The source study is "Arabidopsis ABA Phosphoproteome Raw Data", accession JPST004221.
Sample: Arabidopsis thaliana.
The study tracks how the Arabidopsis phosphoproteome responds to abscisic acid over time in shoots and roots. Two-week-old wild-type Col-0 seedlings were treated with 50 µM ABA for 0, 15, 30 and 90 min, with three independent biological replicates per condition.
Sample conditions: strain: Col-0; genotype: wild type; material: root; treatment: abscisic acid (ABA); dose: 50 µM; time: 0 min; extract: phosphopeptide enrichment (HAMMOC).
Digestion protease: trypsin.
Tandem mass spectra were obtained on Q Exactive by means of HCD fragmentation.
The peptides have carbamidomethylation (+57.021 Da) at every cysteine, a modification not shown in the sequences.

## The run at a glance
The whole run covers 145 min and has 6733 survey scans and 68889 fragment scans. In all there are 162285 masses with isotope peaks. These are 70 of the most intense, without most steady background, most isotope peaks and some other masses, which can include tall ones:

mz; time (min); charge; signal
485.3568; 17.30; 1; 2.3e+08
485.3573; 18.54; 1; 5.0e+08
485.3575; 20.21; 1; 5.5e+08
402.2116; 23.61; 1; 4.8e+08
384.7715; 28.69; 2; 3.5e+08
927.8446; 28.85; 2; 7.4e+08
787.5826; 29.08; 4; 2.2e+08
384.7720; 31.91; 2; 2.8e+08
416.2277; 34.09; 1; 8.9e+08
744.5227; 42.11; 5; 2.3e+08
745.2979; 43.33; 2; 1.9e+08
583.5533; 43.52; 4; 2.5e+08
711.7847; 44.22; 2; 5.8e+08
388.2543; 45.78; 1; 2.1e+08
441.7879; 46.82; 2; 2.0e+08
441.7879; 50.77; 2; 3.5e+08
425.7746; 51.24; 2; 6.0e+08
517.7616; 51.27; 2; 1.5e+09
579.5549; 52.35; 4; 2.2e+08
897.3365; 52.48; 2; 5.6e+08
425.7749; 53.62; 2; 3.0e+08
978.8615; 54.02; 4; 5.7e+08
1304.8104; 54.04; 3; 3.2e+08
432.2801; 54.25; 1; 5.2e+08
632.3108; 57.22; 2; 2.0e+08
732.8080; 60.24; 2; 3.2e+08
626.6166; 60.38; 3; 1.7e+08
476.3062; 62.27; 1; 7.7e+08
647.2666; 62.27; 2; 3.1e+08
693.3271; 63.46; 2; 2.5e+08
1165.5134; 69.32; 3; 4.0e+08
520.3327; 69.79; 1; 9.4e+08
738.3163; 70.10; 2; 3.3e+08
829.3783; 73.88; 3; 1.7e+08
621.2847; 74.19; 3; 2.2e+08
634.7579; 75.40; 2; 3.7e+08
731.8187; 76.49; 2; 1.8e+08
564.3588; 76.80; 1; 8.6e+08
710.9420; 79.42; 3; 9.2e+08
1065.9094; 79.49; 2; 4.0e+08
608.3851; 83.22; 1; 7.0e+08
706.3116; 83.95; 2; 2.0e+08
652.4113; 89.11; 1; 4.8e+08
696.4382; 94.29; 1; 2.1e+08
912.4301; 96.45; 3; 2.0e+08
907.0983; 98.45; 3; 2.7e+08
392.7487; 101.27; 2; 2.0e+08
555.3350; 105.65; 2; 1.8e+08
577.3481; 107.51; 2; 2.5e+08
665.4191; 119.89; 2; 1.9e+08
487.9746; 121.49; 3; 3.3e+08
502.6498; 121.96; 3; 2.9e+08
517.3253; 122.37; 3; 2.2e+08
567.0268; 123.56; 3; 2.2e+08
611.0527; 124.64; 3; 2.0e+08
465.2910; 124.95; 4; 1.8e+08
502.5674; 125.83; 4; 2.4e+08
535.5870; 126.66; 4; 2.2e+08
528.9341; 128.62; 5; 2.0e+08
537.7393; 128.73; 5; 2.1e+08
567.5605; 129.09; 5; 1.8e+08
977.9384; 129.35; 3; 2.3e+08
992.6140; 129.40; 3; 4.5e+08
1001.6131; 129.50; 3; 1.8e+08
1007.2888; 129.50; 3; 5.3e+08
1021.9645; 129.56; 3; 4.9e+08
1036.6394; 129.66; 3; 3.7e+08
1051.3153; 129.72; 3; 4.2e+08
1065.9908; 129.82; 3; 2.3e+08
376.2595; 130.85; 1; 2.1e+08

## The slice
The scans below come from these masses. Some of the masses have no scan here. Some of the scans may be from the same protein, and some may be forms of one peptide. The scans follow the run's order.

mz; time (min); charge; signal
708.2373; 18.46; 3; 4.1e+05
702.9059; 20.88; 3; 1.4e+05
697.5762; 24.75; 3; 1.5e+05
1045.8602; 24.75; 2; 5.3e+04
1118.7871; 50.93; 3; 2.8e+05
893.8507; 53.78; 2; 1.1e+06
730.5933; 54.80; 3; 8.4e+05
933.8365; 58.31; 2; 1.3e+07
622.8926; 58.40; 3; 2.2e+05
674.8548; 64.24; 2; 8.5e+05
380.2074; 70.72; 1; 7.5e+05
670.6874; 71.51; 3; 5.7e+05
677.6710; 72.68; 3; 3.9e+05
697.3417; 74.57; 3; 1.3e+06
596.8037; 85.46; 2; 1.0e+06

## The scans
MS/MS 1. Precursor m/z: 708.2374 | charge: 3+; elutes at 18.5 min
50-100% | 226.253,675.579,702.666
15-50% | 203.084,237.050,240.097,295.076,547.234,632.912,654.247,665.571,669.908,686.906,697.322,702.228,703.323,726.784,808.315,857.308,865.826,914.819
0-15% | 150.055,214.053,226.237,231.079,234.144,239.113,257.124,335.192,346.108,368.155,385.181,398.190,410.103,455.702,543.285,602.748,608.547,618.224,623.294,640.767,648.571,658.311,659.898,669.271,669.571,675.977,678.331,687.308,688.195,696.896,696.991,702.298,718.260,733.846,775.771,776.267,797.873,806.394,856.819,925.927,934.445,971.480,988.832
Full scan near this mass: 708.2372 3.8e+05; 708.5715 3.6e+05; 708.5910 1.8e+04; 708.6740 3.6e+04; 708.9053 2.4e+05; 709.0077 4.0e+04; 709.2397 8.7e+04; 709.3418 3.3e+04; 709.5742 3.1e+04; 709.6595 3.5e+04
Matches:
1. M[Oxidation]M[Oxidation]DYDDENS[Phospho]DHDAHTSK [secure, 99%]
Explained peaks: b2-CH4SO at 231.079 | y2 at 234.144 | b2 at 295.076 | y3 at 335.192 | b3-CH4SO at 346.108 | y7++ at 398.190 | b3 at 410.103 | y8++ at 455.702 | y5 at 543.285 | y10-H3PO4++ at 547.234 | y6 at 658.311 | y12-H3PO4++ at 669.271 | precursor-H3PO4+++ at 675.579 | precursor-CH4SO+++ at 686.906 | b5 at 688.195 | precursor-H2O+++ at 702.228 | y12++ at 718.260 | y13-H3PO4++ at 726.784 | y13++ at 775.771 | y13++ isotope at 776.267 | y14-H3PO4++ at 808.315 | y14++ at 857.308 | y15-H3PO4++ at 865.826 | y15++ at 914.819

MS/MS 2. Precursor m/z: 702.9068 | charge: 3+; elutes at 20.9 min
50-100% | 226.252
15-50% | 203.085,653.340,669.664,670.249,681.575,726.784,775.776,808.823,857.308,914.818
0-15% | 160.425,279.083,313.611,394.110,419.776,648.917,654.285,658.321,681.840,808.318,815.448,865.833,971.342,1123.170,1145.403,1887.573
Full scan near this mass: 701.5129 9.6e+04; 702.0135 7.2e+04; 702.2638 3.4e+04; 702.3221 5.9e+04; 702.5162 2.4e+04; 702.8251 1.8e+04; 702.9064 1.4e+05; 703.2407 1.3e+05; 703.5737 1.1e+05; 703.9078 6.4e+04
Against scan 1, this peptide measures about 15.99 Da lighter. Recurring here: that scan's y6, y13++, y14++ and y15++. Moved by the same mass: scan 1's b2 to 279.083, b3 to 394.110.
Matches:
1. MM[Oxidation]DYDDENS[Phospho]DHDAHTSK [uncertain, 50%]
2. M[Oxidation]MDYDDENS[Phospho]DHDAHTSK [outside chance, 30%]
3. M[Oxidation]MDYDDENSDHDAHTS[Phospho]K [outside chance, 5%]
4. another sequence or form [outside chance, 15%]
Positional isomers that this scan does not fully resolve.
Explained peaks under the best match: b2 at 279.083 | b3 at 394.110 | y6 at 658.321 | precursor-H3PO4+++ at 670.249 | precursor-CH4SO+++ at 681.575 | y13-H3PO4++ at 726.784 | y13++ at 775.776 | y14-H3PO4++ at 808.318 | y14-H3PO4++ isotope at 808.823 | y14++ at 857.308 | y15-H3PO4++ at 865.833 | y15++ at 914.818

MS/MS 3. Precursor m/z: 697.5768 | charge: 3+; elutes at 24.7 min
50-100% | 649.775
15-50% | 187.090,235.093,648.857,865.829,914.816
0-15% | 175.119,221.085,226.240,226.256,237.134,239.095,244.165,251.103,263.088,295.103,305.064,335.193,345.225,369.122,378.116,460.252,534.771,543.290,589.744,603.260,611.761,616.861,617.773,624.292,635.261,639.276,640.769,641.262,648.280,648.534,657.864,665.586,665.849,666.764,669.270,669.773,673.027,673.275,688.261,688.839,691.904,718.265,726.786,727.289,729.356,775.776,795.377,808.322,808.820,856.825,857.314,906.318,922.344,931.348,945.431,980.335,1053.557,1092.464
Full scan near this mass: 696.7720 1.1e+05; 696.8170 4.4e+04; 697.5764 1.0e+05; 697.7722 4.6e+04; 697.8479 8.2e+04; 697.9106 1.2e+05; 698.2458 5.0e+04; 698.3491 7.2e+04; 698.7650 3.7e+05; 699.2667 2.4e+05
Relative to scan 1, this peptide measures about 31.98 Da lighter. The peaks in common include scan 1's y3, y5, y12++, y13++, y14++ and y15++. Shifted by that mass: scan 1's b2 to 263.088, b3 to 378.116.
Matches:
1. MMDYDDENS[Phospho]DHDAHTSK [secure, 99%]
Explained peaks: a2 at 235.093 | b2 at 263.088 | y3 at 335.193 | b3 at 378.116 | y5 at 543.290 | y11-H3PO4++ at 611.761 | y12-H3PO4++ at 669.270 | y12-H3PO4++ isotope at 669.773 | precursor-NH3+++ at 691.904 | y12++ at 718.265 | y13-H3PO4++ at 726.786 | y13-H3PO4++ isotope at 727.289 | y13++ at 775.776 | y7 at 795.377 | y14-H3PO4++ at 808.322 | y14-H3PO4++ isotope at 808.820 | y14++ at 857.314 | y15-H3PO4++ at 865.829 | y15-NH3++ at 906.318 | y15++ at 914.816 | y16-H3PO4++ at 931.348 | y16++ at 980.335

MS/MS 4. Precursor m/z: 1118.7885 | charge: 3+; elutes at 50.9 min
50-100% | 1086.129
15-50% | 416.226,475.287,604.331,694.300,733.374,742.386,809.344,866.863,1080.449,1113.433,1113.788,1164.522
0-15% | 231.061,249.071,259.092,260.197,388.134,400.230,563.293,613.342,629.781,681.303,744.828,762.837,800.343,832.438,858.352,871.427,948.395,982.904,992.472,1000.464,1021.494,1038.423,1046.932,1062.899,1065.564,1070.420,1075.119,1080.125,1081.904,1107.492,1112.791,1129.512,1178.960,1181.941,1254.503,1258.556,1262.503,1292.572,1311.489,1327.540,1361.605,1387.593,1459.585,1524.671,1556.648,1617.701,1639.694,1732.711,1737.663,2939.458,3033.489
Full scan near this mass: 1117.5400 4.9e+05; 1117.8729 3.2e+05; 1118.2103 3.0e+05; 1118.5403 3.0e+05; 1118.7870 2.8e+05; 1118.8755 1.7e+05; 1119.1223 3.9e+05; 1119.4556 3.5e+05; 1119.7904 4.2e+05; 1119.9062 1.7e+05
Matches:
1. RKDNVEEEEEETEDYS[Phospho]QGDCVEESQIK [secure, 99%]
Explained peaks: EE internal at 259.092 | y2 at 260.197 | EEE internal at 388.134 | b3 at 400.230 | y4 at 475.287 | y5 at 604.331 | b5 at 613.342 | b10++ at 629.781 | y12-H3PO4++ at 681.303 | b11++ at 694.300 | y6 at 733.374 | b6 at 742.386 | b12++ at 744.828 | y13-H3PO4++ at 762.837 | b13-H2O++ at 800.343 | b13++ at 809.344 | y7 at 832.438 | b14-NH3++ at 858.352 | b14++ at 866.863 | b7 at 871.427 | b15++ at 948.395 | b16-H3PO4++ at 982.904 | y8 at 992.472 | b8 at 1000.464 | b17-H3PO4++ at 1046.932 | precursor-H3PO4+++ at 1086.129 | y9 at 1107.492 | precursor-H2O+++ at 1112.791 | y18++ at 1113.433 | b9 at 1129.512 | y10 at 1164.522 | b19++ at 1181.941 | b10 at 1258.556 | b21-H3PO4++ at 1262.503 | y11 at 1292.572 | b21++ at 1311.489 | y12-H3PO4 at 1361.605 | b11 at 1387.593 | y12 at 1459.585 | y13-H3PO4 at 1524.671 | b13 at 1617.701 | y14-H3PO4 at 1639.694 | b14 at 1732.711 | y14 at 1737.663

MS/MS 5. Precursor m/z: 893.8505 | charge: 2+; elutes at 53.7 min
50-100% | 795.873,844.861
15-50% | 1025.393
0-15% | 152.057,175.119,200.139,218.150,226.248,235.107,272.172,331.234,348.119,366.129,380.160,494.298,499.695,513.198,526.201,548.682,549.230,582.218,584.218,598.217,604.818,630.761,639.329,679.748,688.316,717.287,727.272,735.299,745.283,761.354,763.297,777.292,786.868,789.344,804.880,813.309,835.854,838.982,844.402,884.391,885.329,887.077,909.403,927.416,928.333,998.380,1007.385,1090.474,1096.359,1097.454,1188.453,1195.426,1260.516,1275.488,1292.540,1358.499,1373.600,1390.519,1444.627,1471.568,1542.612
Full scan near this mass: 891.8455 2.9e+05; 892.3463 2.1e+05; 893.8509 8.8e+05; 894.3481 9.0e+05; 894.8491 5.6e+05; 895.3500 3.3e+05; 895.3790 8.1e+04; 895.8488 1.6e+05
Matches:
1. FSYNSYPDSAESS[Phospho]PR [favoured, 80%]
2. FSYNSYPDSAES[Phospho]SPR [outside chance, 20%]
Positional isomers that this scan does not fully resolve.
Explained peaks under the best match: y1 at 175.119 | b2 at 235.107 | y2 at 272.172 | b3-H2O at 380.160 | y9++ at 513.198 | y4 at 526.201 | b5-NH3 at 582.218 | b6-NH3 at 745.283 | y7 at 813.309 | precursor-H3PO4++ at 844.861 | precursor-NH3++ at 885.329 | y9-H3PO4 at 927.416 | y8 at 928.333 | y9-H2O at 1007.385 | y9 at 1025.393 | y10-H3PO4 at 1090.474 | y10 at 1188.453 | y11 at 1275.488

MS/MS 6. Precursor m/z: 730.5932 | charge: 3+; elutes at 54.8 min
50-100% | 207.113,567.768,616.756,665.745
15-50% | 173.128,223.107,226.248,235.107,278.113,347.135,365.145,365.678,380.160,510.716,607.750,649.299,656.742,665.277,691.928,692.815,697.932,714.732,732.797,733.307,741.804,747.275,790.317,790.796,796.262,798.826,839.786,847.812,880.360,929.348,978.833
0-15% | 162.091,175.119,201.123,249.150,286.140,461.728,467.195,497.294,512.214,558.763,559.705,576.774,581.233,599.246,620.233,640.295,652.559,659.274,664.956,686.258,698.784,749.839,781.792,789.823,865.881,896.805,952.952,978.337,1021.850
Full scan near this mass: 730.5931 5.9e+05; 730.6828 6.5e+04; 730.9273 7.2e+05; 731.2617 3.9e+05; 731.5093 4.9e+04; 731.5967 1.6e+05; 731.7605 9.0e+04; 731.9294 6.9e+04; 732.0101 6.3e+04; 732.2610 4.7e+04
Matches:
1. FSYNSYPDSAES[Phospho]S[Phospho]PRS[Phospho]R [favoured, 75%]
2. FSYNSYPDS[Phospho]AESS[Phospho]PRS[Phospho]R [outside chance, 20%]
Positional isomers that this scan does not fully resolve.
Explained peaks under the best match: y1 at 175.119 | a2 at 207.113 | b2 at 235.107 | y4-H3PO4++ at 249.150 | YN internal at 278.113 | SYN-H2O internal at 347.135 | SYN internal at 365.145 | b3-H2O at 380.160 | y4-H3PO4 at 497.294 | b4 at 512.214 | y9-H3PO4++ at 559.705 | b5-H2O at 581.233 | b5 at 599.246 | y15+++ at 652.559 | y11-H3PO4++ at 665.745 | precursor-H3PO4+++ at 697.932 | y11++ at 714.732 | y12-H3PO4++ at 747.275 | y13-H3PO4++ at 790.796 | y12++ at 796.262 | y13++ at 839.786 | y14-H3PO4++ at 847.812 | y14++ at 896.805 | y15-H3PO4++ at 929.348 | y15++ at 978.337 | y15++ isotope at 978.833 | y16++ at 1021.850

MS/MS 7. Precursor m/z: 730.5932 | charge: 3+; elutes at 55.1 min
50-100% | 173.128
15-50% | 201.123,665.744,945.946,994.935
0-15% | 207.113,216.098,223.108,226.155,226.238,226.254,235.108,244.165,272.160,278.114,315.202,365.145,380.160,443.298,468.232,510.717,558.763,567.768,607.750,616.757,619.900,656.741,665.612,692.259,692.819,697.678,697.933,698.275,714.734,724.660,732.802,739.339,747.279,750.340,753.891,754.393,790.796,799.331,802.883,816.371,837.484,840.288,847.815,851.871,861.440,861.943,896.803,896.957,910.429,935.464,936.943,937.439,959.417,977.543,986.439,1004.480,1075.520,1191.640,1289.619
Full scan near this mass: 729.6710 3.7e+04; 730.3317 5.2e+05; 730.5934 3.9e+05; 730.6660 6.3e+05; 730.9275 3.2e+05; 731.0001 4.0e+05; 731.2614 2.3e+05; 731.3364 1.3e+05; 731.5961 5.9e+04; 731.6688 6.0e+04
Matches:
1. FSYNSYPDSAES[Phospho]S[Phospho]PRS[Phospho]R [uncertain, 40%]
2. FSYNSYPDS[Phospho]AESS[Phospho]PRS[Phospho]R [outside chance, 25%]
3. FSYNSYPDS[Phospho]AES[Phospho]S[Phospho]PRSR [outside chance, 15%]
4. FSYNSYPDS[Phospho]AES[Phospho]SPRS[Phospho]R [outside chance, 5%]
5. another sequence or form [outside chance, 15%]
Positional isomers that this scan does not fully resolve.
Explained peaks under the best match: a2 at 207.113 | b2 at 235.108 | b3-H2O at 380.160 | y11-H3PO4++ at 665.744 | precursor-H3PO4+++ at 697.933 | y11++ at 714.734 | y12-H3PO4++ at 747.279 | y13-H3PO4++ at 790.796 | y14-H3PO4++ at 847.815 | y14++ at 896.803

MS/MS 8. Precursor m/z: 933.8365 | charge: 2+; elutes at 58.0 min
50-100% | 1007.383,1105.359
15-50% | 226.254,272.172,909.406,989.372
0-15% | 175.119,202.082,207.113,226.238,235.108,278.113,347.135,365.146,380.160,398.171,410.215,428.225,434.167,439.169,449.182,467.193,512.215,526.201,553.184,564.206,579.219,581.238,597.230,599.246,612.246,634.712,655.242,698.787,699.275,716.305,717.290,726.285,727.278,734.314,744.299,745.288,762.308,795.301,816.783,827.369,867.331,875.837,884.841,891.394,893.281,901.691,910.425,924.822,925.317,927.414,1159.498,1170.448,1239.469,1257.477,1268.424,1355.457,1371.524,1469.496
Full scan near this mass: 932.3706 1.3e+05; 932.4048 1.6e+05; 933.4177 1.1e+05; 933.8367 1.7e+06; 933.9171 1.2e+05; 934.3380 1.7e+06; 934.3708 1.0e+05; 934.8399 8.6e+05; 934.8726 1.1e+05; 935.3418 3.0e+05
Matches:
1. FSYNSYPDS[Phospho]AESS[Phospho]PR [secure, 98%]
Explained peaks: y1 at 175.119 | NS internal at 202.082 | a2 at 207.113 | b2 at 235.108 | y2 at 272.172 | YN internal at 278.113 | SYN-H2O internal at 347.135 | SYN internal at 365.146 | b3-H2O at 380.160 | b3 at 398.171 | y4-H3PO4 at 428.225 | y3 at 439.169 | b4 at 512.215 | y4 at 526.201 | y9++ at 553.184 | b5-H2O at 581.238 | b5 at 599.246 | y10++ at 634.712 | y5 at 655.242 | y6 at 726.285 | a6 at 734.314 | b6-H2O at 744.299 | b6-NH3 at 745.288 | b6 at 762.308 | y7-H3PO4 at 795.301 | y13++ at 816.783 | precursor-H3PO4++ at 884.841 | y7 at 893.281 | precursor-H2O++ at 924.822 | precursor-NH3++ at 925.317 | y9-H3PO4 at 1007.383 | y9 at 1105.359 | y10-H3PO4 at 1170.448 | y11-H3PO4 at 1257.477 | y10 at 1268.424 | y11 at 1355.457 | y12-H3PO4 at 1371.524 | y12 at 1469.496

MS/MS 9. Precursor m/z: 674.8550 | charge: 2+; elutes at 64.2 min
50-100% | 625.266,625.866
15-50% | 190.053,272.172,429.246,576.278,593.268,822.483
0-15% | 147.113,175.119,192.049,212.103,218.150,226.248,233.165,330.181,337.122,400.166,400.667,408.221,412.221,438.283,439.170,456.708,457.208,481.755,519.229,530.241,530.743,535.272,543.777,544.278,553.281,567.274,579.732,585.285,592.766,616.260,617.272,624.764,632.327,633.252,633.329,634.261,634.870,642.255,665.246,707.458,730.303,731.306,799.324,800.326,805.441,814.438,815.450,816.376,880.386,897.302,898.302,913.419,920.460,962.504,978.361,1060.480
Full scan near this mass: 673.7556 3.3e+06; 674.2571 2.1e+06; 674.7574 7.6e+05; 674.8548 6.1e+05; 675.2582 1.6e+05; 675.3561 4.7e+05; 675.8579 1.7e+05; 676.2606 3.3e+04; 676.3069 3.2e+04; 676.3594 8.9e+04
Matches:
1. RVLS[Phospho]GLVDPNAK [probable, 90%]
Explained peaks: y1 at 147.113 | y2 at 218.150 | y4-NH3 at 412.221 | y4 at 429.246 | b4-H3PO4 at 438.283 | b4-NH3 at 519.229 | y5 at 544.278 | precursor-H3PO4++ at 625.866 | b7-H3PO4 at 707.458 | b7 at 805.441 | b8-H3PO4 at 822.483 | b8 at 920.460

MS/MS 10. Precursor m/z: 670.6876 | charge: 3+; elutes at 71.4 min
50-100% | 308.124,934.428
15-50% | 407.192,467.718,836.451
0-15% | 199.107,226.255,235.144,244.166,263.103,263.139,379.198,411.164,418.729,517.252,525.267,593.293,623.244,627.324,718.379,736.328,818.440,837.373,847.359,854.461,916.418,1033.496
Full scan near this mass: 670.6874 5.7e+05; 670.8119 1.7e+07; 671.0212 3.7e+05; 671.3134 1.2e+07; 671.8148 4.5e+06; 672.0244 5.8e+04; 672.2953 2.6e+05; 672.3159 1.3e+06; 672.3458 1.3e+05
Matches:
1. LTVDVQTPPQS[Phospho]PPVKPAR [uncertain, 55%]
2. another sequence or form [uncertain, 45%]
Explained peaks: y11++ at 627.324 | b8-H2O at 836.451 | b8 at 854.461

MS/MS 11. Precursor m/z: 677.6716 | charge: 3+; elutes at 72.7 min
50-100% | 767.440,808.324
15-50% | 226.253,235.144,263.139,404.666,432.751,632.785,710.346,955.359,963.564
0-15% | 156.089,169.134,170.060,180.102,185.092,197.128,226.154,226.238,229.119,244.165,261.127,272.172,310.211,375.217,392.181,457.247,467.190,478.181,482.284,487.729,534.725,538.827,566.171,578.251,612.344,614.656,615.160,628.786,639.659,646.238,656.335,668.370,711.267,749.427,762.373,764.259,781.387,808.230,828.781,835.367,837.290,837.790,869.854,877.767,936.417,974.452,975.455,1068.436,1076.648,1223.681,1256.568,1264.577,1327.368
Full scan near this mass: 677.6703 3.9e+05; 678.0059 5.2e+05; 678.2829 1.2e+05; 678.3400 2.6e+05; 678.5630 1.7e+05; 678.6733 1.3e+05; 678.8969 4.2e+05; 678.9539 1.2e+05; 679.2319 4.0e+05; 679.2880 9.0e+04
Matches:
1. KPQNLSVPVLM[Oxidation]PGDNT[Phospho]PK [secure, 99%]
Explained peaks: VP-CO internal at 169.134 | VP internal at 197.128 | b2 at 226.154 | y2 at 244.165 | LM[Oxidation] internal at 261.127 | PVL internal at 310.211 | b7-H2O++ at 375.217 | y7++ at 404.666 | b8++ at 432.751 | PVLM[Oxidation] internal at 457.247 | y8++ at 478.181 | b9++ at 482.284 | y9++ at 534.725 | b10++ at 538.827 | b11++ at 612.344 | y11++ at 632.785 | precursor-CH4SO+++ at 656.335 | b6 at 668.370 | y7-H3PO4 at 710.346 | y6 at 711.267 | b7-H2O at 749.427 | b7 at 767.440 | y7 at 808.324 | y8 at 955.359 | b9 at 963.564 | y9 at 1068.436 | b10 at 1076.648 | b11 at 1223.681

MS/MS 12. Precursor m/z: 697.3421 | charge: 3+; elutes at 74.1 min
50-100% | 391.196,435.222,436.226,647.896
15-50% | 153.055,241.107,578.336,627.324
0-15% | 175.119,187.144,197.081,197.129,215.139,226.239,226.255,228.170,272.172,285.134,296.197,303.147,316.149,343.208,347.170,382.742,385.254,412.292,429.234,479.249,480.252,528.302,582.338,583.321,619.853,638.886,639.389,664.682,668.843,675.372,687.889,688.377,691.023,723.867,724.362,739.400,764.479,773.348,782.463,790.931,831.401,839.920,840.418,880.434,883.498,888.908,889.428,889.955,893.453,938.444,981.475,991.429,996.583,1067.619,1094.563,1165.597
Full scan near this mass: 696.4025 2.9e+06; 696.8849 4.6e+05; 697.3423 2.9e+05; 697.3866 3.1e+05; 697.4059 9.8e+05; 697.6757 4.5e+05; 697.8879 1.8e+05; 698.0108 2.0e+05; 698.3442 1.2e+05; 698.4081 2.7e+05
Matches:
1. LTVDVQT[Phospho]PPQS[Phospho]PPVKPAR [secure, 98%]
Explained peaks: y1 at 175.119 | a2 at 187.144 | b2-H2O at 197.129 | b2 at 215.139 | b3-H2O at 296.197 | TVD internal at 316.149 | y3 at 343.208 | y7++ at 382.742 | b4 at 429.234 | b5 at 528.302 | y11-H3PO4++ at 578.336 | y11++ at 627.324 | precursor-H3PO4+++ at 664.682 | y12-H3PO4++ at 668.843 | b7-H3PO4 at 739.400 | y7 at 764.479 | y13-NH3++ at 773.348 | y14++ at 831.401 | y15-H3PO4++ at 839.920 | y15-H3PO4++ isotope at 840.418 | y15++ at 888.908 | y16++ at 938.444

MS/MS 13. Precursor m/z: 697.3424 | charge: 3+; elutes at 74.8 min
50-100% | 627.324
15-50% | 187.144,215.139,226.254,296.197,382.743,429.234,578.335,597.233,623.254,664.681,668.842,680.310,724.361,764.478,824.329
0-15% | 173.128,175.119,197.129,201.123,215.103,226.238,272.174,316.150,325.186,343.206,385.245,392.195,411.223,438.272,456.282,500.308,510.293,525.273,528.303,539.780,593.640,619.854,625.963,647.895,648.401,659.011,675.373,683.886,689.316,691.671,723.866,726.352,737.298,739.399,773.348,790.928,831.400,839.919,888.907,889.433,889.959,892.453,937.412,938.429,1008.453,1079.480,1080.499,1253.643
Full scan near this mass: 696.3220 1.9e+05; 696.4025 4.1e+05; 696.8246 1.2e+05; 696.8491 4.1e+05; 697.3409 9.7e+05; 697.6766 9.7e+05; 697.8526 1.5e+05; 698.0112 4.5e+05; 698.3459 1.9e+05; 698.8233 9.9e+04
Same precursor as scan 12. The peaks in common include that scan's b5, y1, y3, y7, y7++, y11++, y14++ and y15++.
Matches:
1. LTVDVQT[Phospho]PPQS[Phospho]PPVKPAR [secure, 99%]
Explained peaks: TV-CO internal at 173.128 | y1 at 175.119 | a2 at 187.144 | b2-H2O at 197.129 | TV internal at 201.123 | VD internal at 215.103 | b2 at 215.139 | b3-H2O at 296.197 | TVD internal at 316.150 | y3 at 343.206 | y7++ at 382.743 | b4-H2O at 411.223 | b4 at 429.234 | a5 at 500.308 | b5-H2O at 510.293 | b5 at 528.303 | y11-H3PO4++ at 578.335 | y16+++ at 625.963 | y11++ at 627.324 | precursor-H3PO4+++ at 664.681 | y12-H3PO4++ at 668.842 | precursor-NH3+++ at 691.671 | b7-H3PO4 at 739.399 | y7 at 764.478 | y13-NH3++ at 773.348 | y14++ at 831.400 | y15-H3PO4++ at 839.919 | y15++ at 888.907 | y11 at 1253.643

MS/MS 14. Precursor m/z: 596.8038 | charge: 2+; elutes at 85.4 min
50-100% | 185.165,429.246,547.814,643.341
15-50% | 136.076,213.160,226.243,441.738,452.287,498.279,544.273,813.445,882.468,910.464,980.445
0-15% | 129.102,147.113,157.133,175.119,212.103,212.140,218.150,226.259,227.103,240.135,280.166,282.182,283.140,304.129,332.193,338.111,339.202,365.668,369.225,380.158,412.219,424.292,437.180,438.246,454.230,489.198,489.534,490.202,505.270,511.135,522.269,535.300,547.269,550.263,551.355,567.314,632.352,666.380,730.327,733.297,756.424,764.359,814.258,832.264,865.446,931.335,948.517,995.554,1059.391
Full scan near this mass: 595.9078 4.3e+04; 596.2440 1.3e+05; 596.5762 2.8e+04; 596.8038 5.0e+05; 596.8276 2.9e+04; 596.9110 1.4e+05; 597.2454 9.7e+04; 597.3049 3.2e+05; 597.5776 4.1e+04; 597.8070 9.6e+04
Against scan 9, the neutral mass is about 156.10 Da lighter. Shared peaks include that scan's y1, y2, y4 and y5. Shifted by that mass: that scan's b8 to 764.359 (b7 here).
Matches:
1. VLS[Phospho]GLVDPNAK [secure, 99%]
Explained peaks: y1-H2O at 129.102 | y1 at 147.113 | a2 at 185.165 | PN internal at 212.103 | b2 at 213.160 | y2 at 218.150 | b3-H3PO4 at 282.182 | PNA internal at 283.140 | y3 at 332.193 | LS[Phospho]G internal at 338.111 | b4-H3PO4 at 339.202 | b3 at 380.158 | y4-NH3 at 412.219 | y4 at 429.246 | b4 at 437.180 | y9-H3PO4++ at 441.738 | b5-H3PO4 at 452.287 | y10-H3PO4++ at 498.279 | a5 at 522.269 | y5 at 544.273 | y10++ at 547.269 | precursor-H3PO4++ at 547.814 | b5 at 550.263 | b6-H3PO4 at 551.355 | y6 at 643.341 | b7-H3PO4 at 666.380 | y7 at 756.424 | b7 at 764.359 | y8 at 813.445 | y9-H3PO4 at 882.468 | b10-H3PO4 at 948.517 | y9 at 980.445 | y10-H3PO4 at 995.554

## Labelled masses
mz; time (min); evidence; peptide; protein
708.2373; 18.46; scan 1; M[Oxidation]M[Oxidation]DYDDENS[Phospho]DHDAHTSK; WIP2
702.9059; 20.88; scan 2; MM[Oxidation]DYDDENS[Phospho]DHDAHTSK (site uncertain); WIP2
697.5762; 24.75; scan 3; MMDYDDENS[Phospho]DHDAHTSK; WIP2
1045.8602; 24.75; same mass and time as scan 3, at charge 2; MMDYDDENS[Phospho]DHDAHTSK; WIP2
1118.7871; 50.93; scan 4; RKDNVEEEEEETEDYS[Phospho]QGDCVEESQIK; WIP2
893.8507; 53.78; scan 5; FSYNSYPDSAESS[Phospho]PR (site uncertain); Gb|AAD14519.1 (Q9LXC6)
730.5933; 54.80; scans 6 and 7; FSYNSYPDSAES[Phospho]S[Phospho]PRS[Phospho]R (site uncertain); Gb|AAD14519.1 (Q9LXC6)
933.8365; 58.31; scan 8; FSYNSYPDS[Phospho]AESS[Phospho]PR; Gb|AAD14519.1 (Q9LXC6)
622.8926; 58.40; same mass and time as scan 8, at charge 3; FSYNSYPDS[Phospho]AESS[Phospho]PR; Gb|AAD14519.1 (Q9LXC6)
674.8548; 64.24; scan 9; RVLS[Phospho]GLVDPNAK; WIP2
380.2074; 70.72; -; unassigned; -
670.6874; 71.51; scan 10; LTVDVQTPPQS[Phospho]PPVKPAR (uncertain); At5g65660, if the peptide is right
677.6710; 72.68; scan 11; KPQNLSVPVLM[Oxidation]PGDNT[Phospho]PK; At5g65660
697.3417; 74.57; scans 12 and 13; LTVDVQT[Phospho]PPQS[Phospho]PPVKPAR; At5g65660
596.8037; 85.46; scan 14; VLS[Phospho]GLVDPNAK; WIP2

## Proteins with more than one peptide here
- Scans 1, 2, 3, 4, 9 and 14: 4 peptides of WPP domain-interacting protein 2 (WIP2, Q9FH18). These scans cover residues 71-82 and 220-263 of its 509 residues.
- Scans 5, 6, 7 and 8: 2 peptides of Gb|AAD14519.1 (At5g09620, Q9LXC6). These scans cover residues 4-20 of its 531 residues.
- Scans 11, 12 and 13: 2 peptides of Uncharacterized protein At5g65660 (At5g65660, Q9LSK9). These scans cover residues 80-97 and 113-130 of its 136 residues. Scan 10 may belong here too.